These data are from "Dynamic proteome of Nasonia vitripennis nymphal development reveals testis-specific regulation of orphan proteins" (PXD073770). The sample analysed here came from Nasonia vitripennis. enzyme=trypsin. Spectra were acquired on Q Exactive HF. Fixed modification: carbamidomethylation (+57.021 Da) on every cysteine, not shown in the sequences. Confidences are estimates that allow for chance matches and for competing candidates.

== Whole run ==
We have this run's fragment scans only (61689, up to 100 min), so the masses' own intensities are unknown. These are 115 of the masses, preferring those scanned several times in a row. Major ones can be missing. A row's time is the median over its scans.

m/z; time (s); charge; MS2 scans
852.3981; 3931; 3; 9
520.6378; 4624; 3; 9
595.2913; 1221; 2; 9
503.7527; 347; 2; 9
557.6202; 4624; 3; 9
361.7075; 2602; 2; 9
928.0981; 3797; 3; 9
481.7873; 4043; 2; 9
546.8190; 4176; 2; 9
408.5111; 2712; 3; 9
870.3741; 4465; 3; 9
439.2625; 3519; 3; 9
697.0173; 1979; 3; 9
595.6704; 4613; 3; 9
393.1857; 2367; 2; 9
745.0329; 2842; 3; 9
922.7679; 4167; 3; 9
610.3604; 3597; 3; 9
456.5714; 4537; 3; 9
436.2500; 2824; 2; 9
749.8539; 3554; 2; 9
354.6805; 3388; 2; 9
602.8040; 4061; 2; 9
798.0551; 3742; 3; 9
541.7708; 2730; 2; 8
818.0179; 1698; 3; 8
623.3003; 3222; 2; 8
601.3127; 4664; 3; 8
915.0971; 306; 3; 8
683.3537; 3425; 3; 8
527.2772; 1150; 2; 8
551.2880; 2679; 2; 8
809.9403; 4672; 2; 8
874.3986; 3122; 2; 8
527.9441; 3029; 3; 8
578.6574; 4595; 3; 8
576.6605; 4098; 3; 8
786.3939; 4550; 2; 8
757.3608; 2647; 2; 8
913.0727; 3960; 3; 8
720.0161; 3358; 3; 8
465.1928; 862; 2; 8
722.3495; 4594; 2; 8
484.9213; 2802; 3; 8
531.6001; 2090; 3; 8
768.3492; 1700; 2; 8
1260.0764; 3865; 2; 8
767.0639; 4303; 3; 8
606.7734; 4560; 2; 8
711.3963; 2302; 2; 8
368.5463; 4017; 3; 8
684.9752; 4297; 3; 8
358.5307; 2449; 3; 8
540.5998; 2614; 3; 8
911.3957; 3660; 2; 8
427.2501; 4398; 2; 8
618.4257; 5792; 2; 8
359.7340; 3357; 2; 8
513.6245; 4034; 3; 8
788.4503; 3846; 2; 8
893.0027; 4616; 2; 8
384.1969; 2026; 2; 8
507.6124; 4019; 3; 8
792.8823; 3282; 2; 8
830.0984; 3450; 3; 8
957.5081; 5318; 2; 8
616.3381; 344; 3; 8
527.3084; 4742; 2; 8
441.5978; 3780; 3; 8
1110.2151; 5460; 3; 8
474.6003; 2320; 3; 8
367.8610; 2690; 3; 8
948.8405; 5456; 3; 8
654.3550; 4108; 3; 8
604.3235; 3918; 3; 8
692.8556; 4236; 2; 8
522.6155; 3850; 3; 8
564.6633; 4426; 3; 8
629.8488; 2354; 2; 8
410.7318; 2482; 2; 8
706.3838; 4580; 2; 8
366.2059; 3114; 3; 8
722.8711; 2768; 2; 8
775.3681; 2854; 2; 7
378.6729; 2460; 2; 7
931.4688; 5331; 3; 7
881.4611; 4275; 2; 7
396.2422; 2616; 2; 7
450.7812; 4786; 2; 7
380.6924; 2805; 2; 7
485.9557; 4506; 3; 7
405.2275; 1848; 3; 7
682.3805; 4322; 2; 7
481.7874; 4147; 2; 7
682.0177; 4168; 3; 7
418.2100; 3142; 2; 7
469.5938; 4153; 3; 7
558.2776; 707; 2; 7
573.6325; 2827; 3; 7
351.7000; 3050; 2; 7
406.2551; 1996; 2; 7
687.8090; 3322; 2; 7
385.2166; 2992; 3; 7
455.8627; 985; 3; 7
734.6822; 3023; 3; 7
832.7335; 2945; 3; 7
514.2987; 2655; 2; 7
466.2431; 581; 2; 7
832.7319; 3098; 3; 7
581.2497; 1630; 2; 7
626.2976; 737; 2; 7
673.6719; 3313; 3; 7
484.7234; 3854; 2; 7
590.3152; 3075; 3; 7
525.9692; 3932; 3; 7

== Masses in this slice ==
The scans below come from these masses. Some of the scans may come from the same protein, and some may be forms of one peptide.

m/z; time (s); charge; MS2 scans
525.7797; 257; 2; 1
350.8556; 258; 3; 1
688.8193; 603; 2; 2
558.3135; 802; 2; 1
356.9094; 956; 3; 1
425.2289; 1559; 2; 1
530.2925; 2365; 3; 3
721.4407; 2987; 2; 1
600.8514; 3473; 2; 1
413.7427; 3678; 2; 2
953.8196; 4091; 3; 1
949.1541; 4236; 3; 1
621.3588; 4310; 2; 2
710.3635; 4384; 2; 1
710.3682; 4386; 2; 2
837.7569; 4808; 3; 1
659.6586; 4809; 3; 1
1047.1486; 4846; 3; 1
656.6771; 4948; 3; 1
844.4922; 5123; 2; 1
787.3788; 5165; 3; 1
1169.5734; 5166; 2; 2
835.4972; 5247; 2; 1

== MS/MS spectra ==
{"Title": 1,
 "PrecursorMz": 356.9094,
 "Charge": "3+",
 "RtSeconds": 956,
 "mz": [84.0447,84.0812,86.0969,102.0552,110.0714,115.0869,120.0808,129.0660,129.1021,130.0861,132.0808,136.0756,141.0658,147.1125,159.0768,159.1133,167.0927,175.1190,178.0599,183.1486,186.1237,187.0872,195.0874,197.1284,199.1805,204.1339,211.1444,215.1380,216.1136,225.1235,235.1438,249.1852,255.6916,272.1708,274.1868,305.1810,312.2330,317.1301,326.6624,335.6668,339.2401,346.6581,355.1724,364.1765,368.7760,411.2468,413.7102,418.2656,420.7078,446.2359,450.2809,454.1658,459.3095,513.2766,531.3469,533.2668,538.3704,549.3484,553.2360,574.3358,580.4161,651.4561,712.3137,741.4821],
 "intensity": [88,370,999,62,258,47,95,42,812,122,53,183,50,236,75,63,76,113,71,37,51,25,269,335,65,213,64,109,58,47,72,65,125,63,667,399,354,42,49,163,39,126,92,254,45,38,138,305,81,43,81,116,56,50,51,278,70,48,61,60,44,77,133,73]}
Putative peptide: AKKPLIITGK - almost certain, 99%
Protein: 2-hydroxyacyl-CoA lyase (100123260, A0A7M7G927)
Identified fragments:
m/z 84.08: imm K-NH3
m/z 86.10: imm L/I
m/z 129.10: y1-H2O
m/z 130.09: y1-NH3
m/z 147.11: y1
m/z 186.12: y2-H2O
m/z 204.13: y2
m/z 305.18: y3
m/z 339.24: KPL internal
m/z 418.27: y4
m/z 531.35: y5
m/z 538.37: b5
m/z 651.46: b6
m/z 741.48: y7

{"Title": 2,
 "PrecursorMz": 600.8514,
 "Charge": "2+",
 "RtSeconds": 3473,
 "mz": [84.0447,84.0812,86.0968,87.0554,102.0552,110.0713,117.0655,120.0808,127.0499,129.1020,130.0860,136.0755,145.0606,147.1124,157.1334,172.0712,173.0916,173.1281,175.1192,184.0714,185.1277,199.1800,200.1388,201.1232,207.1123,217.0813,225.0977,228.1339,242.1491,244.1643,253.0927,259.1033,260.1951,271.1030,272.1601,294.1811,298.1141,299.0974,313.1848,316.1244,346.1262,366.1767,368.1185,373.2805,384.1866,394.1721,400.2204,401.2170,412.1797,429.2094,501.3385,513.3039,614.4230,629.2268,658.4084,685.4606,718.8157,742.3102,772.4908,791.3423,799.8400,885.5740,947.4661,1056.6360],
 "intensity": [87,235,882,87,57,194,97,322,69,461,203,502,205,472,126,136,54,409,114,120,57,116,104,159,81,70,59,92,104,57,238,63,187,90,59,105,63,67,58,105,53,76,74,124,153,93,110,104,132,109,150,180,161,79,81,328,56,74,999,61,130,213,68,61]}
Putative peptide: GSGNLSAIQIIK - almost certain, 99%
Protein: T-complex protein 1 subunit beta (A0A7M7LNN9)
Identified fragments:
m/z 84.04: imm Q-NH3
m/z 84.08: imm K-NH3
m/z 86.10: imm L/I
m/z 87.06: imm N
m/z 117.07: a2
m/z 127.05: b2-H2O
m/z 129.10: y1-H2O
m/z 130.09: y1-NH3
m/z 145.06: b2
m/z 147.11: y1
m/z 157.13: AI-CO internal
m/z 172.07: GN internal
m/z 173.13: LS-CO internal
m/z 184.07: b3-H2O
m/z 185.13: AI internal
m/z 200.14: NL-CO internal
m/z 201.12: LS internal
m/z 228.13: NL internal
m/z 242.15: IQ internal
m/z 259.10: SGN internal
m/z 260.20: y2
m/z 272.16: LSA internal
m/z 298.11: b4-H2O
m/z 299.10: b4-NH3
m/z 313.18: AIQ internal
m/z 316.12: b4
m/z 373.28: y3
m/z 400.22: SAIQ internal
m/z 412.18: b5-NH3
m/z 429.21: b5
m/z 501.34: y4
m/z 614.42: y5
m/z 685.46: y6
m/z 772.49: y7
m/z 885.57: y8
m/z 1056.64: y10

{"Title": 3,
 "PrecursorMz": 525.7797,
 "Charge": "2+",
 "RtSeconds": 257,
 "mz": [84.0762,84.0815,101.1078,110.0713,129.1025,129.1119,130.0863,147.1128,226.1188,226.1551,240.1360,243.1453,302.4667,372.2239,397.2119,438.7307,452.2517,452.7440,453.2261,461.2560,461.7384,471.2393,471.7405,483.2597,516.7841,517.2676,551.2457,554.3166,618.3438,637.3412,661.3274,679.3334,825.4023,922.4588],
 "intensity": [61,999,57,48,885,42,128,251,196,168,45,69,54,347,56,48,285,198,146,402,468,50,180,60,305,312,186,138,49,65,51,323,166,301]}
Putative peptide: KPGMHQPQK - almost certain, 99%
Protein: T-complex protein 1 subunit beta (A0A7M7LNN9)
Identified fragments:
m/z 84.08: imm K-NH3
m/z 101.11: a1
m/z 110.07: imm H
m/z 129.10: y1-H2O
m/z 130.09: y1-NH3
m/z 147.11: y1
m/z 226.12: QP internal
m/z 226.16: b2
m/z 372.22: y3
m/z 483.26: y4-NH3
m/z 517.27: parent-NH3++
m/z 637.34: y5
m/z 661.33: b6-H2O
m/z 679.33: b6
m/z 825.40: y7
m/z 922.46: y8

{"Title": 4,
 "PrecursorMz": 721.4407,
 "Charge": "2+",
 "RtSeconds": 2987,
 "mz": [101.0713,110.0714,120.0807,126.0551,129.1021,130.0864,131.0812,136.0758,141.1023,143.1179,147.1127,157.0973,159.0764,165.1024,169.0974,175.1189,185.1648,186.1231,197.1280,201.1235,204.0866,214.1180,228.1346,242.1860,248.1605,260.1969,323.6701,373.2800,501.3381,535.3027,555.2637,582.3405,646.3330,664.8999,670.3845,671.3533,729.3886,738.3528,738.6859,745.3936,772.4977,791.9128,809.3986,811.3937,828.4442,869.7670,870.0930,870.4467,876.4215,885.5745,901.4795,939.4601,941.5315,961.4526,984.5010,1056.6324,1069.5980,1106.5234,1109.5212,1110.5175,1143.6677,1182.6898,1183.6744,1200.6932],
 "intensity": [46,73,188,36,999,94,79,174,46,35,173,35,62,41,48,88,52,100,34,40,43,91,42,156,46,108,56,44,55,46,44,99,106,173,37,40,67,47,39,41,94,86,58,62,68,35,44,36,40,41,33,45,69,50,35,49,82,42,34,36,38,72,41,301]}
Compared with scan 2, this peptide measures about 241.18 Da heavier. Recurring here: scan 2's y1, y2, y3, y4, y7, y8 and y10. Moved by the same mass: scan 2's b5 to 670.38 (b7 here).
Putative peptide: LKGSGNLSAIQIIK - almost certain, 99%
Protein: T-complex protein 1 subunit beta (A0A7M7LNN9)
Identified fragments:
m/z 101.07: imm Q
m/z 129.10: y1-H2O
m/z 130.09: y1-NH3
m/z 147.11: y1
m/z 242.19: b2
m/z 260.20: y2
m/z 373.28: y3
m/z 501.34: y4
m/z 535.30: b11++
m/z 664.90: y13++
m/z 670.38: b7
m/z 772.50: y7
m/z 885.57: y8
m/z 941.53: b10
m/z 1056.63: y10
m/z 1069.60: b11
m/z 1143.67: y11
m/z 1182.69: b12
m/z 1183.67: y12-NH3
m/z 1200.69: y12

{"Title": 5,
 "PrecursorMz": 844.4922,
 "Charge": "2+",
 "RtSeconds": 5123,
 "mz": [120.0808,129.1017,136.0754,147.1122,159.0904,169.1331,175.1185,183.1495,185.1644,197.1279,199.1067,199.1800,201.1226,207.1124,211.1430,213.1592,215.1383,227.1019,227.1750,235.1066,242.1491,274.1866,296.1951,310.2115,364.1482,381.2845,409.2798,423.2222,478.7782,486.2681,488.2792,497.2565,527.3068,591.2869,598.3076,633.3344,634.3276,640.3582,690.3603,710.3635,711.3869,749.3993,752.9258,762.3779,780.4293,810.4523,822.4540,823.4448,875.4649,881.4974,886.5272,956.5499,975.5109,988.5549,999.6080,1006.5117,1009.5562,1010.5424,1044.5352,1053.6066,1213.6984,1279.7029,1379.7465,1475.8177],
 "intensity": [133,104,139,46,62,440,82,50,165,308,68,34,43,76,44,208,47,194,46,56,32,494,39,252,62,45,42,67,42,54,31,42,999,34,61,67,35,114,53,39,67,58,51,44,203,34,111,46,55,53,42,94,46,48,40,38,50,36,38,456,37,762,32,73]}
Putative peptide: VLPVPEPPLIFPDVR - almost certain, 99%
Protein: 2-hydroxyacyl-CoA lyase (100123260, A0A7M7G927)
Identified fragments:
m/z 120.08: imm F
m/z 169.13: PV-CO internal
m/z 175.12: y1
m/z 183.15: LP-CO internal
m/z 185.16: a2
m/z 197.13: PV internal
m/z 199.11: PE-CO internal
m/z 199.18: LI-CO internal
m/z 211.14: LP internal
m/z 213.16: b2
m/z 227.10: PE internal
m/z 227.18: LI internal
m/z 274.19: y2
m/z 310.21: b3
m/z 381.28: a4
m/z 409.28: b4
m/z 423.22: PVPE internal
m/z 478.78: y8++
m/z 486.27: y4
m/z 527.31: y9++
m/z 633.33: y5
m/z 640.36: y11++
m/z 956.55: y8
m/z 1053.61: y9
m/z 1279.70: y11
m/z 1475.82: y13

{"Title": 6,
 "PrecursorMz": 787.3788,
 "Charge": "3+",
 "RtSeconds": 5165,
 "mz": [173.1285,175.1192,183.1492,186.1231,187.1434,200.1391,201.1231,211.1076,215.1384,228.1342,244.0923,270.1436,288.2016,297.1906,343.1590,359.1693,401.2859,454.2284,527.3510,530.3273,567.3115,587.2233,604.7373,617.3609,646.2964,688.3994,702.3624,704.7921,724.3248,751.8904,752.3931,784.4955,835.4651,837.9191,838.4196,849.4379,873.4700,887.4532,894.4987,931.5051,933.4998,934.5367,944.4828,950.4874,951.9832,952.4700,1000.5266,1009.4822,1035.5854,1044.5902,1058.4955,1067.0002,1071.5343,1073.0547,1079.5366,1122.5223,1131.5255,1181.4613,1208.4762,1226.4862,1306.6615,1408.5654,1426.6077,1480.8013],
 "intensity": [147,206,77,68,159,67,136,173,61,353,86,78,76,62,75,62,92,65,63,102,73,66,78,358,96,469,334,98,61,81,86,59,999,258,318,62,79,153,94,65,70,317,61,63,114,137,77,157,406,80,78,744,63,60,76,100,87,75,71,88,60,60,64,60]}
Putative peptide: VQDDEVGDGTTSVTVFASELLR plus a sodium ion in place of a proton (+21.982 Da), site not determined - highly likely, 90%
Protein: T-complex protein 1 subunit beta (A0A7M7LNN9)
Identified fragments:
m/z 173.13: VT-CO internal
m/z 175.12: y1
m/z 200.14: a2
m/z 201.12: VT internal
m/z 211.11: b2-NH3
m/z 228.13: b2
m/z 244.09: QD internal
m/z 288.20: y2
m/z 343.16: b3
m/z 401.29: y3
m/z 530.33: y4
m/z 587.22: b5
m/z 617.36: y5
m/z 688.40: y6
m/z 835.47: y7
m/z 837.92: y16++
m/z 838.42: y16++ iso1
m/z 887.45: y17++
m/z 934.54: y8
m/z 951.98: y18++
m/z 1009.48: y19++
m/z 1035.59: y9
m/z 1058.50: y20-NH3++
m/z 1067.00: y20++
m/z 1122.52: y21-NH3++
m/z 1208.48: b12-H2O
m/z 1226.49: b12
m/z 1408.57: b14-H2O
m/z 1426.61: b14
m/z 1480.80: y14

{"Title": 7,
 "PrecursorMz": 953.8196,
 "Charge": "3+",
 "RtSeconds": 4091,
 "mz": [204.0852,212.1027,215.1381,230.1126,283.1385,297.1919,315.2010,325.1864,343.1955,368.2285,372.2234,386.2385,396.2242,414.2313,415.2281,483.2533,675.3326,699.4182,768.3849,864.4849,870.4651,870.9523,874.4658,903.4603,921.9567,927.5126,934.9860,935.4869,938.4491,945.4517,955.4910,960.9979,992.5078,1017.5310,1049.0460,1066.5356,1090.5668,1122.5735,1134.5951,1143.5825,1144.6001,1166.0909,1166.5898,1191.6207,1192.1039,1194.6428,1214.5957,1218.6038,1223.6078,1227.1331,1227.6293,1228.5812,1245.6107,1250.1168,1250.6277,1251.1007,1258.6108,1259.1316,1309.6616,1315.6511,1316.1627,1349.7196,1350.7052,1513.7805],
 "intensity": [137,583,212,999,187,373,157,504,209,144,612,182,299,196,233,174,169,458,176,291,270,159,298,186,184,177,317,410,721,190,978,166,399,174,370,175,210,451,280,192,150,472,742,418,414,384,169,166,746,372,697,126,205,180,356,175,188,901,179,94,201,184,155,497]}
Putative peptide: GATLADSFLDEGFLLDKKPGM[+15.9949]HQPQK - almost certain, 98%
Protein: T-complex protein 1 subunit beta (A0A7M7LNN9)
Identified fragments:
m/z 212.10: b3-H2O
m/z 215.14: TL internal
m/z 230.11: b3
m/z 315.20: a4
m/z 325.19: b4-H2O
m/z 343.20: b4
m/z 372.22: y3
m/z 386.24: a5
m/z 396.22: b5-H2O
m/z 414.23: b5
m/z 483.25: y4-NH3
m/z 870.47: y15++
m/z 934.99: y16++
m/z 935.49: y16++ iso1
m/z 938.45: y8
m/z 992.51: y17++
m/z 1049.05: y18++
m/z 1066.54: y9
m/z 1122.57: y19++
m/z 1166.09: y20++
m/z 1166.59: y20++ iso1
m/z 1194.64: y10
m/z 1214.60: y21-H2O++
m/z 1223.61: y21++
m/z 1250.12: y22-H2O++
m/z 1250.63: y22-NH3++
m/z 1259.13: y22++
m/z 1309.66: y11
m/z 1315.65: y23++
m/z 1316.16: y23++ iso1

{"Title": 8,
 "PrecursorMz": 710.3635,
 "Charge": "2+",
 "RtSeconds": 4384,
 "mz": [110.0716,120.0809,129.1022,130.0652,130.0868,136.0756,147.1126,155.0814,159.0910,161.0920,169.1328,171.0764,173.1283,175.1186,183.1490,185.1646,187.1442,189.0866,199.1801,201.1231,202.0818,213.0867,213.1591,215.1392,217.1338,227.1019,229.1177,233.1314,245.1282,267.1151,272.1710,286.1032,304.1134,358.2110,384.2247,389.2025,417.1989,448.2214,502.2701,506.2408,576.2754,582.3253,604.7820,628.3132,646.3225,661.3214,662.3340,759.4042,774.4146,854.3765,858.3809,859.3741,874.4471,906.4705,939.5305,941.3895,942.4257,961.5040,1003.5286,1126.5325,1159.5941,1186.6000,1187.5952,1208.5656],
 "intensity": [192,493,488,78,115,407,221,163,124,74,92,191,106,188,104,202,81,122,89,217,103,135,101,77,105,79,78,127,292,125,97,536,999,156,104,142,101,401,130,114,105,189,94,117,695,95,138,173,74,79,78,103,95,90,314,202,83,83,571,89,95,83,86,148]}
Putative peptide: STDLPFLPTPM[+15.9949]GK - almost certain, 99%
Protein: 2-hydroxyacyl-CoA lyase (100123260, A0A7M7G927)
Identified fragments:
m/z 120.08: imm F
m/z 129.10: y1-H2O
m/z 130.09: y1-NH3
m/z 147.11: y1
m/z 161.09: a2
m/z 171.08: b2-H2O
m/z 189.09: b2
m/z 201.12: DL-CO internal
m/z 217.13: PF-CO internal
m/z 229.12: DL internal
m/z 245.13: PF internal
m/z 286.10: b3-H2O
m/z 304.11: b3
m/z 358.21: LPF internal
m/z 384.22: y4-CH4SO
m/z 389.20: a4
m/z 417.20: b4
m/z 448.22: y4
m/z 502.27: y9++
m/z 582.33: y6-CH4SO
m/z 628.31: y6-H2O
m/z 646.32: y6
m/z 661.32: b6
m/z 759.40: y7
m/z 906.47: y8
m/z 939.53: y9-CH4SO
m/z 1003.53: y9

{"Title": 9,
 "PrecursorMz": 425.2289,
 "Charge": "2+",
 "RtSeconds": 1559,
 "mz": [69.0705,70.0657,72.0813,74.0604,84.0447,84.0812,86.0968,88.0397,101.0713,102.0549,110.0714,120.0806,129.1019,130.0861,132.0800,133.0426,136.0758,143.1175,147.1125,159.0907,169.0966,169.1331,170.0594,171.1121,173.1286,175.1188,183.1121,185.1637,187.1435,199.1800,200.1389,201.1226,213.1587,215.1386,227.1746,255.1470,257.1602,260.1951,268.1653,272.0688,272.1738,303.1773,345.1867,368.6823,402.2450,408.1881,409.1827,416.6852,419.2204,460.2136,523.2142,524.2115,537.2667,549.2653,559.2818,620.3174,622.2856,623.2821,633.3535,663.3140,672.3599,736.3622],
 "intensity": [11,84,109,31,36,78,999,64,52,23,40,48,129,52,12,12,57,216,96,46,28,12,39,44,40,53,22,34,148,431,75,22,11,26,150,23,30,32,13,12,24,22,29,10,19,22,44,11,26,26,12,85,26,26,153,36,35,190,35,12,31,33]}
Putative peptide: ILVDM[+15.9949]SR - almost certain, 99%
Protein: T-complex protein 1 subunit beta (A0A7M7LNN9)
Identified fragments:
m/z 72.08: imm V
m/z 86.10: imm L/I
m/z 88.04: imm D
m/z 175.12: y1
m/z 185.16: LV-CO internal
m/z 199.18: a2
m/z 213.16: LV internal
m/z 227.17: b2
m/z 345.19: y3-CH4SO
m/z 368.68: y6++
m/z 409.18: y3
m/z 460.21: y4-CH4SO
m/z 524.21: y4
m/z 559.28: y5-CH4SO
m/z 623.28: y5
m/z 736.36: y6

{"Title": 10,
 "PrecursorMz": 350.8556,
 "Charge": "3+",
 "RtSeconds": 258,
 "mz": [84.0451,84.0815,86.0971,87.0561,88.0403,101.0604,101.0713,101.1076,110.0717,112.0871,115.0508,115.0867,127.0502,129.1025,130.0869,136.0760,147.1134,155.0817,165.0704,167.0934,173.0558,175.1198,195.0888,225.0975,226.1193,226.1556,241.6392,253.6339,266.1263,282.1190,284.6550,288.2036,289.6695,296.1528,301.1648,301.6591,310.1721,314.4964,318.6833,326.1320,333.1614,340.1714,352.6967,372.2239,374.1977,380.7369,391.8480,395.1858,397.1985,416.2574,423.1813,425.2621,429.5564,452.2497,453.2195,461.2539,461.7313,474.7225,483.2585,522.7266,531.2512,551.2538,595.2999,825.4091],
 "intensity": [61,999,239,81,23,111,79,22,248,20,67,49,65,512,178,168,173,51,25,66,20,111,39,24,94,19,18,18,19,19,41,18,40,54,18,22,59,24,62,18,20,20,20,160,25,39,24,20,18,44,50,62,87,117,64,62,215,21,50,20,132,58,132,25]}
The same neutral mass as scan 3, in a different charge state and at about the same time. The peaks in common include that scan's b2, y1, y3 and y7.
Putative peptide: KPGMHQPQK - almost certain, 99%
Protein: T-complex protein 1 subunit beta (A0A7M7LNN9)
Identified fragments:
m/z 84.05: imm Q-NH3
m/z 84.08: imm K-NH3
m/z 101.07: imm Q
m/z 101.11: a1
m/z 110.07: imm H
m/z 129.10: y1-H2O
m/z 130.09: y1-NH3
m/z 147.11: y1
m/z 226.16: b2
m/z 340.17: b6++
m/z 372.22: y3
m/z 423.18: PGMH internal
m/z 453.22: y8-NH3++
m/z 461.73: y8++
m/z 483.26: y4-NH3
m/z 825.41: y7

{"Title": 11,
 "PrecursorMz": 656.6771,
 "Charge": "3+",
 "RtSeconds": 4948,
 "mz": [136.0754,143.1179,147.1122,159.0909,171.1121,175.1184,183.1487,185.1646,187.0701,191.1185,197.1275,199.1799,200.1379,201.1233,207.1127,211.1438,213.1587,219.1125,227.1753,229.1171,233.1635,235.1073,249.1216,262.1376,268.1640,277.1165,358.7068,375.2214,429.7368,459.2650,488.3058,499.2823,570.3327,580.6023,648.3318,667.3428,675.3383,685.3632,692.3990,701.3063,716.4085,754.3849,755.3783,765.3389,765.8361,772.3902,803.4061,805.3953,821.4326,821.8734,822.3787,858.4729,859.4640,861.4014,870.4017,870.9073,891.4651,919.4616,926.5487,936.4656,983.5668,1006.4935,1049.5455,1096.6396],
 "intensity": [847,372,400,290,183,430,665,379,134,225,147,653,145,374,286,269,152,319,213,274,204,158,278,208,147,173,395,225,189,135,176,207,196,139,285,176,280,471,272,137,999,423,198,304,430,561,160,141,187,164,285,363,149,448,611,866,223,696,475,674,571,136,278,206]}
Putative peptide: RGATLADSFLDEGFLLDK - almost certain, 99%
Protein: T-complex protein 1 subunit beta (A0A7M7LNN9)
Identified fragments:
m/z 147.11: y1
m/z 262.14: y2
m/z 375.22: y3
m/z 488.31: y4
m/z 570.33: b6
m/z 667.34: b7-H2O
m/z 685.36: b7
m/z 692.40: y6
m/z 754.38: b8-H2O
m/z 772.39: b8
m/z 821.43: y7
m/z 891.47: a9
m/z 919.46: b9
m/z 936.47: y8
m/z 1049.55: y9

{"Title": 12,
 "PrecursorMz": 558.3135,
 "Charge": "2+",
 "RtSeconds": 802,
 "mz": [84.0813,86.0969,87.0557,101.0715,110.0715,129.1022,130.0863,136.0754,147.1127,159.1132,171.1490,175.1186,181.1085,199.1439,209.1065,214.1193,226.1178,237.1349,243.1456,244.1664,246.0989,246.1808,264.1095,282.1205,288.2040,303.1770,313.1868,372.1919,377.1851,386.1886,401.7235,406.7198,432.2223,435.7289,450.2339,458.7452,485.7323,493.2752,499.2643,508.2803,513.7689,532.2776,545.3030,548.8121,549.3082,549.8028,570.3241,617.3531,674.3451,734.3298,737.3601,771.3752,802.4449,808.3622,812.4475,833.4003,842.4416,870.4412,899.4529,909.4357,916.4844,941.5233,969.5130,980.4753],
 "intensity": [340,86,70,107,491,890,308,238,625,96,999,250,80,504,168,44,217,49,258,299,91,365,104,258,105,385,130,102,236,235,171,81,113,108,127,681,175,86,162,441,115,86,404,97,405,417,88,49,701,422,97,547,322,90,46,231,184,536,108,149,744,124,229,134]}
Putative peptide: VVNKELEQR isolated at M+1 - highly likely, 90%
Protein: Enhancer of mRNA-decapping protein 4 (A0A7M7QHE3)
Identified fragments:
m/z 84.08: imm K-NH3
m/z 86.10: imm L/I
m/z 87.06: imm N
m/z 101.07: imm Q
m/z 171.15: a2
m/z 175.12: y1
m/z 199.14: b2
m/z 214.12: VN internal
m/z 243.15: NK internal
m/z 303.18: y2
m/z 313.19: b3
m/z 401.72: y6++
m/z 432.22: y3
m/z 450.23: y7-NH3++
m/z 458.75: y7++
m/z 508.28: y8++
m/z 545.30: y4
m/z 548.81: parent-H2O++
m/z 570.32: b5
m/z 674.35: y5
m/z 802.44: y6
m/z 812.45: b7
m/z 899.45: y7-NH3
m/z 916.48: y7

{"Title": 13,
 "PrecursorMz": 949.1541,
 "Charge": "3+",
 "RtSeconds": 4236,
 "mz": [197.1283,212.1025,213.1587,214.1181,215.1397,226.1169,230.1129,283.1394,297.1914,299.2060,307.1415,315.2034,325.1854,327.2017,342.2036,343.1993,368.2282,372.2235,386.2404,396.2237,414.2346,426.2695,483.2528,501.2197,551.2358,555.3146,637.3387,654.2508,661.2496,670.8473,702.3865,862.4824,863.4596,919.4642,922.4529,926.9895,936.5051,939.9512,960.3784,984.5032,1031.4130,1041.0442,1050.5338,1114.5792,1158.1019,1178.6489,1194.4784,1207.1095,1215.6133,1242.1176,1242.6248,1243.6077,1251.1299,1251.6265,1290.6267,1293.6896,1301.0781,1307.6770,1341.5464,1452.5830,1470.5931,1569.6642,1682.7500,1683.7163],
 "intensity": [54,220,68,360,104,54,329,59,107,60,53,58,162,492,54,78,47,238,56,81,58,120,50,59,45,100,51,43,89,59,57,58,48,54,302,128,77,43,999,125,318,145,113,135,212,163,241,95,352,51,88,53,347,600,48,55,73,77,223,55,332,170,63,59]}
Putative peptide: GATLADSFLDEGFLLDKKPGMHQPQK isolated at M+2 - almost certain, 99%
Protein: T-complex protein 1 subunit beta (A0A7M7LNN9)
Identified fragments:
m/z 212.10: b3-H2O
m/z 230.11: b3
m/z 315.20: a4
m/z 325.19: b4-H2O
m/z 342.20: LLD internal
m/z 343.20: b4
m/z 372.22: y3
m/z 386.24: a5
m/z 396.22: b5-H2O
m/z 414.23: b5
m/z 483.25: y4-NH3
m/z 551.24: PGMHQ internal
m/z 637.34: y5
m/z 862.48: y15++
m/z 922.45: y8
m/z 926.99: y16++
m/z 984.50: y17++
m/z 1041.04: y18++
m/z 1050.53: y9
m/z 1114.58: y19++
m/z 1158.10: y20++
m/z 1178.65: y10
m/z 1207.11: y21-NH3++
m/z 1215.61: y21++
m/z 1242.12: y22-H2O++
m/z 1242.62: y22-NH3++
m/z 1251.13: y22++
m/z 1251.63: y22++ iso1
m/z 1293.69: y11
m/z 1307.68: y23++

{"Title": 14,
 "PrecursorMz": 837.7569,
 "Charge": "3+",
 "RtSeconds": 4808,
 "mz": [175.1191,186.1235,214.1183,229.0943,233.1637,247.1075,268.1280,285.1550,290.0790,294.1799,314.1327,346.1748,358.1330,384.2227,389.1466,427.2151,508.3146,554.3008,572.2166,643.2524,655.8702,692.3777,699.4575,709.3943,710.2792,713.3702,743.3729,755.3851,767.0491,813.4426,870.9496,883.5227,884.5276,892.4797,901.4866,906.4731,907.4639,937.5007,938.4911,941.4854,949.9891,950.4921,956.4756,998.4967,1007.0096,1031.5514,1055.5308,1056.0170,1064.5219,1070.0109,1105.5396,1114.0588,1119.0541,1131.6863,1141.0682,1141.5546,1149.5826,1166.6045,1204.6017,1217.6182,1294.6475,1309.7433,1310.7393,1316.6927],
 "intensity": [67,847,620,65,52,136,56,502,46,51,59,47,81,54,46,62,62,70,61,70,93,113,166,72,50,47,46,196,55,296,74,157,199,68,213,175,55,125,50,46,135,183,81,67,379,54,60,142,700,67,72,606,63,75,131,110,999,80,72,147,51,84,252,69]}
Putative peptide: NVAVDNSADLEHFREDLLNIAR - almost certain, 99%
Protein: T-complex protein 1 subunit beta (A0A7M7LNN9)
Identified fragments:
m/z 175.12: y1
m/z 186.12: a2
m/z 214.12: b2
m/z 268.13: b3-NH3
m/z 285.16: b3
m/z 384.22: b4
m/z 692.38: y11++
m/z 699.46: y6
m/z 813.44: y13++
m/z 870.95: y14++
m/z 906.47: y15++
m/z 941.49: y16-NH3++
m/z 949.99: y16++
m/z 950.49: y16++ iso1
m/z 998.50: y17-NH3++
m/z 1007.01: y17++
m/z 1055.53: y18-H2O++
m/z 1056.02: y18-NH3++
m/z 1064.52: y18++
m/z 1105.54: y19-NH3++
m/z 1114.06: y19++
m/z 1141.07: y20-NH3++
m/z 1149.58: y20++

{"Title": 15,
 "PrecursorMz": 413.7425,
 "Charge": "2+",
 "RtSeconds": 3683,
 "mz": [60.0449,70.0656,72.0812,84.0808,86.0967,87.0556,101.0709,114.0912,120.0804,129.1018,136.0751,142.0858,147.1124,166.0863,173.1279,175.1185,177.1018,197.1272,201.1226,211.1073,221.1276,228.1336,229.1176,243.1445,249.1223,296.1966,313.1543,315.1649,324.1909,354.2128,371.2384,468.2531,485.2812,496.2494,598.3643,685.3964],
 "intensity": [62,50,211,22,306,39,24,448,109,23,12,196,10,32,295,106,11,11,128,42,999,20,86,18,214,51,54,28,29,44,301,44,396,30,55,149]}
Putative peptide: [+42.0106]-VSLNPVR - almost certain, 99%
Protein: T-complex protein 1 subunit beta (A0A7M7LNN9)
Identified fragments:
m/z 60.04: imm S
m/z 70.07: imm P
m/z 72.08: imm V
m/z 86.10: imm L/I
m/z 87.06: imm N
m/z 114.09: a1
m/z 142.09: b1
m/z 175.12: y1
m/z 197.13: PV internal
m/z 201.12: a2
m/z 211.11: b2-H2O
m/z 228.13: LN internal
m/z 229.12: b2
m/z 243.14: y4++
m/z 315.16: SLN internal
m/z 324.19: b3-H2O
m/z 354.21: y3-NH3
m/z 371.24: y3
m/z 468.25: y4-NH3
m/z 485.28: y4
m/z 598.36: y5
m/z 685.40: y6

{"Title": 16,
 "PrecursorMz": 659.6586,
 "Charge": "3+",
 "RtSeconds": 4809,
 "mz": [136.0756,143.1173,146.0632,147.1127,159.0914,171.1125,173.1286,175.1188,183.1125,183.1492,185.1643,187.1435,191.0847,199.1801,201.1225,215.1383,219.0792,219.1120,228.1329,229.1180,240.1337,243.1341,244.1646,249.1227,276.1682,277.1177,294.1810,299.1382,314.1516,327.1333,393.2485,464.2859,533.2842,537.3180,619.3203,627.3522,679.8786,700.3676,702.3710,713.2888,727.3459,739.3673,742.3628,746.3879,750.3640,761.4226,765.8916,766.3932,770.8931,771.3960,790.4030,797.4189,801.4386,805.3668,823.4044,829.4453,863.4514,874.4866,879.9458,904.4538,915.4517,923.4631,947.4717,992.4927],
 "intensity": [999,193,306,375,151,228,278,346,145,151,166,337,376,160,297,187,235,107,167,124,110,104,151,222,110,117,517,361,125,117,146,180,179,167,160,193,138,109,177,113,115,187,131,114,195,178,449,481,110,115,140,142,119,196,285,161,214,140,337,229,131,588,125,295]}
Putative peptide: MSLDMREPLNYYAVFK - almost certain, 99%
Protein: 2-hydroxyacyl-CoA lyase (100123260, A0A7M7G927)
Identified fragments:
m/z 136.08: imm Y
m/z 147.11: y1
m/z 191.08: a2
m/z 219.08: b2
m/z 276.17: y2-H2O
m/z 294.18: y2
m/z 314.15: b3-H2O
m/z 393.25: y3
m/z 464.29: y4
m/z 627.35: y5
m/z 700.37: y11++
m/z 765.89: y12++
m/z 766.39: y12++ iso1
m/z 823.40: y13++
m/z 879.95: y14++
m/z 904.45: y7
m/z 923.46: y15++

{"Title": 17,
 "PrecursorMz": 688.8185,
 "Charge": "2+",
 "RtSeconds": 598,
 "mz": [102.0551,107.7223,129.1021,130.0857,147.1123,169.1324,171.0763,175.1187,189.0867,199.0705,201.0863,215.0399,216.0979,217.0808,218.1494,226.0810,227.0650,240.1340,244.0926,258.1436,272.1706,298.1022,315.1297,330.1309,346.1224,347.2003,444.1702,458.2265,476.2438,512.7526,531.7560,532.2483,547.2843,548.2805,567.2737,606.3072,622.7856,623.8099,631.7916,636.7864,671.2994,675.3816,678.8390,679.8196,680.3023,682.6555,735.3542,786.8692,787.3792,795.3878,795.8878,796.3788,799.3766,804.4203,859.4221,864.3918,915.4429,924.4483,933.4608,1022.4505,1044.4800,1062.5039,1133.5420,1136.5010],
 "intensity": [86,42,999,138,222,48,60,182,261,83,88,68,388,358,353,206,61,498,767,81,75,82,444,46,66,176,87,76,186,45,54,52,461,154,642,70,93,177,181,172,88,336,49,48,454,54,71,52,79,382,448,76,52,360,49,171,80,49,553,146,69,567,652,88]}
Putative peptide: NEAEEEKAETAR - almost certain, 99%
Protein: T-complex protein 1 subunit beta (A0A7M7LNN9)
Identified fragments:
m/z 102.06: imm E
m/z 175.12: y1
m/z 201.09: EA internal
m/z 216.10: a2
m/z 226.08: b2-H2O
m/z 227.07: b2-NH3
m/z 240.13: EK-H2O internal
m/z 244.09: b2
m/z 258.14: EK internal
m/z 298.10: b3-NH3
m/z 315.13: b3
m/z 330.13: EAE internal
m/z 347.20: y3
m/z 444.17: b4
m/z 458.23: y8-H2O++
m/z 476.24: y4
m/z 531.76: y9++
m/z 547.28: y5
m/z 567.27: y10++
m/z 622.79: y11-H2O++
m/z 631.79: y11++
m/z 675.38: y6
m/z 680.30: parent-NH3++
m/z 804.42: y7
m/z 915.44: y8-H2O
m/z 933.46: y8
m/z 1062.50: y9
m/z 1133.54: y10
Likely also present: SEEKPVEKNGTEETSAEAK (3+), giving y1 147.11, b2 217.08, y2 218.15, b3 346.12, y6 606.31, y7 735.35, b7 799.38, y8 864.39, y11 1136.50

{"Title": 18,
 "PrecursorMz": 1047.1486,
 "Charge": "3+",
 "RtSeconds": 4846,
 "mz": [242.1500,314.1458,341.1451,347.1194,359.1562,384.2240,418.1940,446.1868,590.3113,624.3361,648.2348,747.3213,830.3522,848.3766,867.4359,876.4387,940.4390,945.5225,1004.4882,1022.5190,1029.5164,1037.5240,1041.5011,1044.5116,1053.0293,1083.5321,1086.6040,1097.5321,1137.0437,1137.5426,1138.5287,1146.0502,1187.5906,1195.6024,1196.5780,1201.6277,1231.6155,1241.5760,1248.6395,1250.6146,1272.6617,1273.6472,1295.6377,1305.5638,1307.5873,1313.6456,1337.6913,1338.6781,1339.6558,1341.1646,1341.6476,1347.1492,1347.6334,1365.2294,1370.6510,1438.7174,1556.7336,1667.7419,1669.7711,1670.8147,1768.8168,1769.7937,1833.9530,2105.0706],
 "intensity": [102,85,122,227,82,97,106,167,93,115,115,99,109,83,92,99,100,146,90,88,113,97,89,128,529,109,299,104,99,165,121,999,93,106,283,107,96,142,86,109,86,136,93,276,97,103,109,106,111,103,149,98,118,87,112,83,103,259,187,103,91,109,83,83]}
Putative peptide: SSGDVSDVTPPNTLTPEAHYENMMTLFGK isolated at M+1 - highly likely, 90%
Protein: 2-hydroxyacyl-CoA lyase (100123260, A0A7M7G927)
Identified fragments:
m/z 347.12: b4
m/z 359.16: SGDV internal
m/z 418.19: a5
m/z 446.19: b5
m/z 624.34: PPNTLT internal
m/z 648.23: b7
m/z 747.32: b8
m/z 830.35: b9-H2O
m/z 848.38: b9
m/z 1097.53: y19++
m/z 1137.04: y20-H2O++
m/z 1137.54: y20-NH3++
m/z 1146.05: y20++
m/z 1196.58: y21++
m/z 1347.15: y24++
m/z 1370.65: b14
m/z 1667.74: y14
m/z 1768.82: b18

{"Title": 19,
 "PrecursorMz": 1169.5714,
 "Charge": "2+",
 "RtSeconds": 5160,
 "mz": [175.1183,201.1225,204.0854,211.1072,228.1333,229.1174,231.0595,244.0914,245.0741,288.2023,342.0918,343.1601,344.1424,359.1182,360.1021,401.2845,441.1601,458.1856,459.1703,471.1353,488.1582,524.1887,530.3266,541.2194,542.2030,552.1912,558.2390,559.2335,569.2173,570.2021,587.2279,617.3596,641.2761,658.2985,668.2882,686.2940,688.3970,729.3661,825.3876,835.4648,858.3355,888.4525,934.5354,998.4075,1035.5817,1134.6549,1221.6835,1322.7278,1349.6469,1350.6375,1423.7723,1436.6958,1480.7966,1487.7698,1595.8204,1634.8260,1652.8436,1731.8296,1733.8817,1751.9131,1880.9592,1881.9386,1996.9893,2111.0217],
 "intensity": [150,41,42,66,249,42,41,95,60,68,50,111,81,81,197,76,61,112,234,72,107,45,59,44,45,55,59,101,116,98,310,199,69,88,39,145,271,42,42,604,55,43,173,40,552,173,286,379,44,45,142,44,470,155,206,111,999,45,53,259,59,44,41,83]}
Relative to scan 6, the neutral mass is about 21.99 Da lighter. Shared peaks include that scan's y3, y4, y5, y6, y7, y8, y9 and y14.
Putative peptide: VQDDEVGDGTTSVTVFASELLR - almost certain, 99%
Protein: T-complex protein 1 subunit beta (A0A7M7LNN9)
Identified fragments:
m/z 175.12: y1
m/z 201.12: VT internal
m/z 211.11: b2-NH3
m/z 228.13: b2
m/z 229.12: EV internal
m/z 231.06: DD internal
m/z 244.09: QD internal
m/z 245.07: DE internal
m/z 288.20: y2
m/z 342.09: DDE-H2O internal
m/z 343.16: b3
m/z 344.14: DEV internal
m/z 359.12: QDD internal
m/z 360.10: DDE internal
m/z 401.28: y3
m/z 441.16: b4-NH3
m/z 458.19: b4
m/z 459.17: DDEV internal
m/z 488.16: QDDE internal
m/z 530.33: y4
m/z 559.23: a5
m/z 569.22: b5-H2O
m/z 570.20: b5-NH3
m/z 587.23: b5
m/z 617.36: y5
m/z 658.30: a6
m/z 668.29: b6-H2O
m/z 686.29: b6
m/z 688.40: y6
m/z 835.46: y7
m/z 858.34: b8
m/z 934.54: y8
m/z 998.41: b10-H2O
m/z 1035.58: y9
m/z 1134.65: y10
m/z 1221.68: y11
m/z 1322.73: y12
m/z 1423.77: y13
m/z 1480.80: y14
m/z 1595.82: y15
m/z 1634.83: y16-H2O
m/z 1652.84: y16
m/z 1751.91: y17
m/z 1880.96: y18
m/z 2111.02: y20

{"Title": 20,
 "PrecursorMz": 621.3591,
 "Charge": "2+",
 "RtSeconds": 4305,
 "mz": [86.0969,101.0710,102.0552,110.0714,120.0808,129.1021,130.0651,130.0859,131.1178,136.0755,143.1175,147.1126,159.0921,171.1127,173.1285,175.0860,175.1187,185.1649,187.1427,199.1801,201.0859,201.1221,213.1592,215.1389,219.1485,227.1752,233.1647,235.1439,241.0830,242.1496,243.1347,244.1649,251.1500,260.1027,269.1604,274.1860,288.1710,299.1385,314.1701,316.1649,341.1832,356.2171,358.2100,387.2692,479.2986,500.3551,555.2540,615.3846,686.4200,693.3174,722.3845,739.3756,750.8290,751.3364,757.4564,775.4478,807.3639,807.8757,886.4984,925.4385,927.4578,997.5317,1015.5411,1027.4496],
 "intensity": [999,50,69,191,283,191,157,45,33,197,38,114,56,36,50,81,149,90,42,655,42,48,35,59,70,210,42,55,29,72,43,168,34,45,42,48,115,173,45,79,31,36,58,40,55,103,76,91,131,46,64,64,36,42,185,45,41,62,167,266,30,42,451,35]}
Putative peptide: LIEEAADLIVR - almost certain, 99%
Protein: 2-hydroxyacyl-CoA lyase (100123260, A0A7M7G927)
Identified fragments:
m/z 86.10: imm L/I
m/z 102.06: imm E
m/z 175.12: y1
m/z 185.16: IV-CO internal
m/z 199.18: a2
m/z 201.09: EA internal
m/z 213.16: IV internal
m/z 215.14: IE-CO internal
m/z 227.18: b2
m/z 243.13: IE internal
m/z 274.19: y2
m/z 356.22: b3
m/z 387.27: y3
m/z 500.36: y4
m/z 615.38: y5
m/z 686.42: y6
m/z 757.46: y7
m/z 886.50: y8
m/z 997.53: y9-H2O
m/z 1015.54: y9

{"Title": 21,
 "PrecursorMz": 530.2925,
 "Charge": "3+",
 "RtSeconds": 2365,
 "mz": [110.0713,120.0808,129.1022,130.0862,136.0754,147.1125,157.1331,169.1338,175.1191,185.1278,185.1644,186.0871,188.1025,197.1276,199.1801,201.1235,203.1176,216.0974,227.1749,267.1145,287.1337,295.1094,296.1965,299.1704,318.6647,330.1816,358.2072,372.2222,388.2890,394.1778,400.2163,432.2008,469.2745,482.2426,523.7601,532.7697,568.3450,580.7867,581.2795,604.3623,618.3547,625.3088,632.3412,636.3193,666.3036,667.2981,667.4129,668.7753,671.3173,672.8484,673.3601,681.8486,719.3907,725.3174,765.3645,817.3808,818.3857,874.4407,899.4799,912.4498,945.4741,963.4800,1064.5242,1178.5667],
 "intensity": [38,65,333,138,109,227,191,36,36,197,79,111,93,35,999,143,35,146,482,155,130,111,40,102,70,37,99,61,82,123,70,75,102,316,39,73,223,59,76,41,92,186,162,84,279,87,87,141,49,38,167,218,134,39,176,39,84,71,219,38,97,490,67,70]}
Putative peptide: ILIANTPM[+15.9949]DTDKIK - almost certain, 99%
Protein: T-complex protein 1 subunit beta (A0A7M7LNN9)
Identified fragments:
m/z 129.10: y1-H2O
m/z 130.09: y1-NH3
m/z 147.11: y1
m/z 157.13: IA-CO internal
m/z 185.13: IA internal
m/z 186.09: AN internal
m/z 188.10: NT-CO internal
m/z 199.18: a2
m/z 216.10: NT internal
m/z 227.17: b2
m/z 287.13: ANT internal
m/z 299.17: IAN internal
m/z 388.29: y3
m/z 400.22: IANT internal
m/z 482.24: y8++
m/z 523.76: y9-H2O++
m/z 532.77: y9++
m/z 580.79: y10-H2O++
m/z 581.28: y10-NH3++
m/z 604.36: y5
m/z 625.31: y11++
m/z 672.85: y12-H2O++
m/z 681.85: y12++
m/z 719.39: y6
m/z 899.48: y8-CH4SO
m/z 945.47: y8-H2O
m/z 963.48: y8
m/z 1064.52: y9
m/z 1178.57: y10

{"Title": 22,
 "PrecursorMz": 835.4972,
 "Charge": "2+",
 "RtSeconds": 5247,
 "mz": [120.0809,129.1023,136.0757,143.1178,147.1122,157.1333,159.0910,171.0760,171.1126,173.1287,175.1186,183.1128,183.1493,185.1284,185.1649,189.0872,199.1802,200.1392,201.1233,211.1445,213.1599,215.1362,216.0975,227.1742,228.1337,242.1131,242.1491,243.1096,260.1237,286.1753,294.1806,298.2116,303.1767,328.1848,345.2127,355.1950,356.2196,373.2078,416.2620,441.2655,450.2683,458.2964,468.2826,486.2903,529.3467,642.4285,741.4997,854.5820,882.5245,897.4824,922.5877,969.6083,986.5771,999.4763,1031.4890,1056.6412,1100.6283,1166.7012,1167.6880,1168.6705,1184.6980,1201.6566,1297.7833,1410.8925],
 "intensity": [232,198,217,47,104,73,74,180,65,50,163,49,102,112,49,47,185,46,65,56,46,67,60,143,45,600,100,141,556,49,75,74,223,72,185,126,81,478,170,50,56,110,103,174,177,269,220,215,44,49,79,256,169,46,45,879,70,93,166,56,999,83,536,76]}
Putative peptide: STALLQSDLVLLLGAR - almost certain, 99%
Protein: 2-hydroxyacyl-CoA lyase (100123260, A0A7M7G927)
Identified fragments:
m/z 143.12: LG-CO internal
m/z 157.13: AL-CO internal
m/z 171.08: b2-H2O
m/z 171.11: LG internal
m/z 175.12: y1
m/z 185.13: AL internal
m/z 185.16: LV-CO internal
m/z 189.09: b2
m/z 199.18: LL-CO internal
m/z 213.16: LV internal
m/z 216.10: QS internal
m/z 227.17: LL internal
m/z 242.11: b3-H2O
m/z 242.15: LQ internal
m/z 260.12: b3
m/z 286.18: TAL internal
m/z 298.21: ALL internal
m/z 303.18: y3
m/z 328.18: DLV internal
m/z 345.21: a4
m/z 355.20: b4-H2O
m/z 373.21: b4
m/z 416.26: y4
m/z 458.30: a5
m/z 468.28: b5-H2O
m/z 486.29: b5
m/z 529.35: y5
m/z 642.43: y6
m/z 741.50: y7
m/z 854.58: y8
m/z 969.61: y9
m/z 1056.64: y10
m/z 1184.70: y11
m/z 1297.78: y12

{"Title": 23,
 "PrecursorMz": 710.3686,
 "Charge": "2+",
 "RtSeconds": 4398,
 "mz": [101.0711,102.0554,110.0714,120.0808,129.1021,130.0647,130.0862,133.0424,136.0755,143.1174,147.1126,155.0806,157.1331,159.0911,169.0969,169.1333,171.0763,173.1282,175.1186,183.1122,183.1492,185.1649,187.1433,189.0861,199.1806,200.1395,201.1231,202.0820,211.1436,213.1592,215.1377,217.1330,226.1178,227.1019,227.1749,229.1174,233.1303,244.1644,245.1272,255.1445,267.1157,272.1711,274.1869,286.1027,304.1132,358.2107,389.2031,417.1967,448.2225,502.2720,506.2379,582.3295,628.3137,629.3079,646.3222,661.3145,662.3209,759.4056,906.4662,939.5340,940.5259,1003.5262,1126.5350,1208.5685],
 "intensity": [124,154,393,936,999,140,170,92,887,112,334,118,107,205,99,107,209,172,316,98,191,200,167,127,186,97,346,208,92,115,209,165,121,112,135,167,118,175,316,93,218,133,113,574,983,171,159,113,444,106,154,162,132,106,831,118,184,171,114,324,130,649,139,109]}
The same precursor as scan 8 and at about the same time. Recurring here: scan 8's b6, y1, y4, y6, y7, y8, y9 and y9++.
Putative peptide: STDLPFLPTPM[+15.9949]GK - highly likely, 90%
Protein: 2-hydroxyacyl-CoA lyase (100123260, A0A7M7G927)
Identified fragments:
m/z 120.08: imm F
m/z 129.10: y1-H2O
m/z 130.09: y1-NH3
m/z 147.11: y1
m/z 171.08: b2-H2O
m/z 189.09: b2
m/z 286.10: b3-H2O
m/z 304.11: b3
m/z 358.21: LPF internal
m/z 389.20: a4
m/z 417.20: b4
m/z 448.22: y4
m/z 502.27: y9++
m/z 628.31: y6-H2O
m/z 646.32: y6
m/z 661.31: b6
m/z 759.41: y7
m/z 906.47: y8
m/z 939.53: y9-CH4SO
m/z 1003.53: y9

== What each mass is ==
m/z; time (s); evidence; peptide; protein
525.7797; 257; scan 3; KPGMHQPQK; T-complex protein 1 subunit beta (A0A7M7LNN9)
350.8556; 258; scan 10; KPGMHQPQK; T-complex protein 1 subunit beta (A0A7M7LNN9)
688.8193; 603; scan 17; NEAEEEKAETAR; T-complex protein 1 subunit beta (A0A7M7LNN9)
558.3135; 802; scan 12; VVNKELEQR isolated at M+1; Enhancer of mRNA-decapping protein 4 (A0A7M7QHE3)
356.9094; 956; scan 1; AKKPLIITGK; 2-hydroxyacyl-CoA lyase (A0A7M7G927)
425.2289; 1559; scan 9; ILVDM[+15.9949]SR; T-complex protein 1 subunit beta (A0A7M7LNN9)
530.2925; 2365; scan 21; ILIANTPM[+15.9949]DTDKIK; T-complex protein 1 subunit beta (A0A7M7LNN9)
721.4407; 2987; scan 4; LKGSGNLSAIQIIK; T-complex protein 1 subunit beta (A0A7M7LNN9)
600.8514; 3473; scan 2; GSGNLSAIQIIK; T-complex protein 1 subunit beta (A0A7M7LNN9)
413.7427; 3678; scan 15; [+42.0106]-VSLNPVR; T-complex protein 1 subunit beta (A0A7M7LNN9)
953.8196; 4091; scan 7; GATLADSFLDEGFLLDKKPGM[+15.9949]HQPQK; T-complex protein 1 subunit beta (A0A7M7LNN9)
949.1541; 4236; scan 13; GATLADSFLDEGFLLDKKPGMHQPQK isolated at M+2; T-complex protein 1 subunit beta (A0A7M7LNN9)
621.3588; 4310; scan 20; LIEEAADLIVR; 2-hydroxyacyl-CoA lyase (A0A7M7G927)
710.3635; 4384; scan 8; STDLPFLPTPM[+15.9949]GK; 2-hydroxyacyl-CoA lyase (A0A7M7G927)
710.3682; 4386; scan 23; STDLPFLPTPM[+15.9949]GK; 2-hydroxyacyl-CoA lyase (A0A7M7G927)
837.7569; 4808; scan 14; NVAVDNSADLEHFREDLLNIAR; T-complex protein 1 subunit beta (A0A7M7LNN9)
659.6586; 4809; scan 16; MSLDMREPLNYYAVFK; 2-hydroxyacyl-CoA lyase (A0A7M7G927)
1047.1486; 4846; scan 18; SSGDVSDVTPPNTLTPEAHYENMMTLFGK isolated at M+1; 2-hydroxyacyl-CoA lyase (A0A7M7G927)
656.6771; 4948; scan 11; RGATLADSFLDEGFLLDK; T-complex protein 1 subunit beta (A0A7M7LNN9)
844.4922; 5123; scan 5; VLPVPEPPLIFPDVR; 2-hydroxyacyl-CoA lyase (A0A7M7G927)
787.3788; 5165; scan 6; VQDDEVGDGTTSVTVFASELLR with a sodium ion in place of a proton (+21.982 Da) (unlocalised); T-complex protein 1 subunit beta (A0A7M7LNN9)
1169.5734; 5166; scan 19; VQDDEVGDGTTSVTVFASELLR; T-complex protein 1 subunit beta (A0A7M7LNN9)
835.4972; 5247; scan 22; STALLQSDLVLLLGAR; 2-hydroxyacyl-CoA lyase (A0A7M7G927)

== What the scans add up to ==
- Scans 1, 5, 8, 16, 18, 20, 22 and 23: 7 peptides of 2-hydroxyacyl-CoA lyase (100123260, A0A7M7G927). These scans cover residues 177-212, 229-241, 257-272, 357-372 and 489-517 of its 568 residues.
- Scans 2, 3, 4, 6, 7, 9, 10, 11, 13, 14, 15, 17, 19 and 21: 11 peptides of T-complex protein 1 subunit beta (A0A7M7LNN9). These scans cover residues 2-8, 12-23, 82-110, 142-163, 189-202, 204-230 and 236-249 of its 534 residues.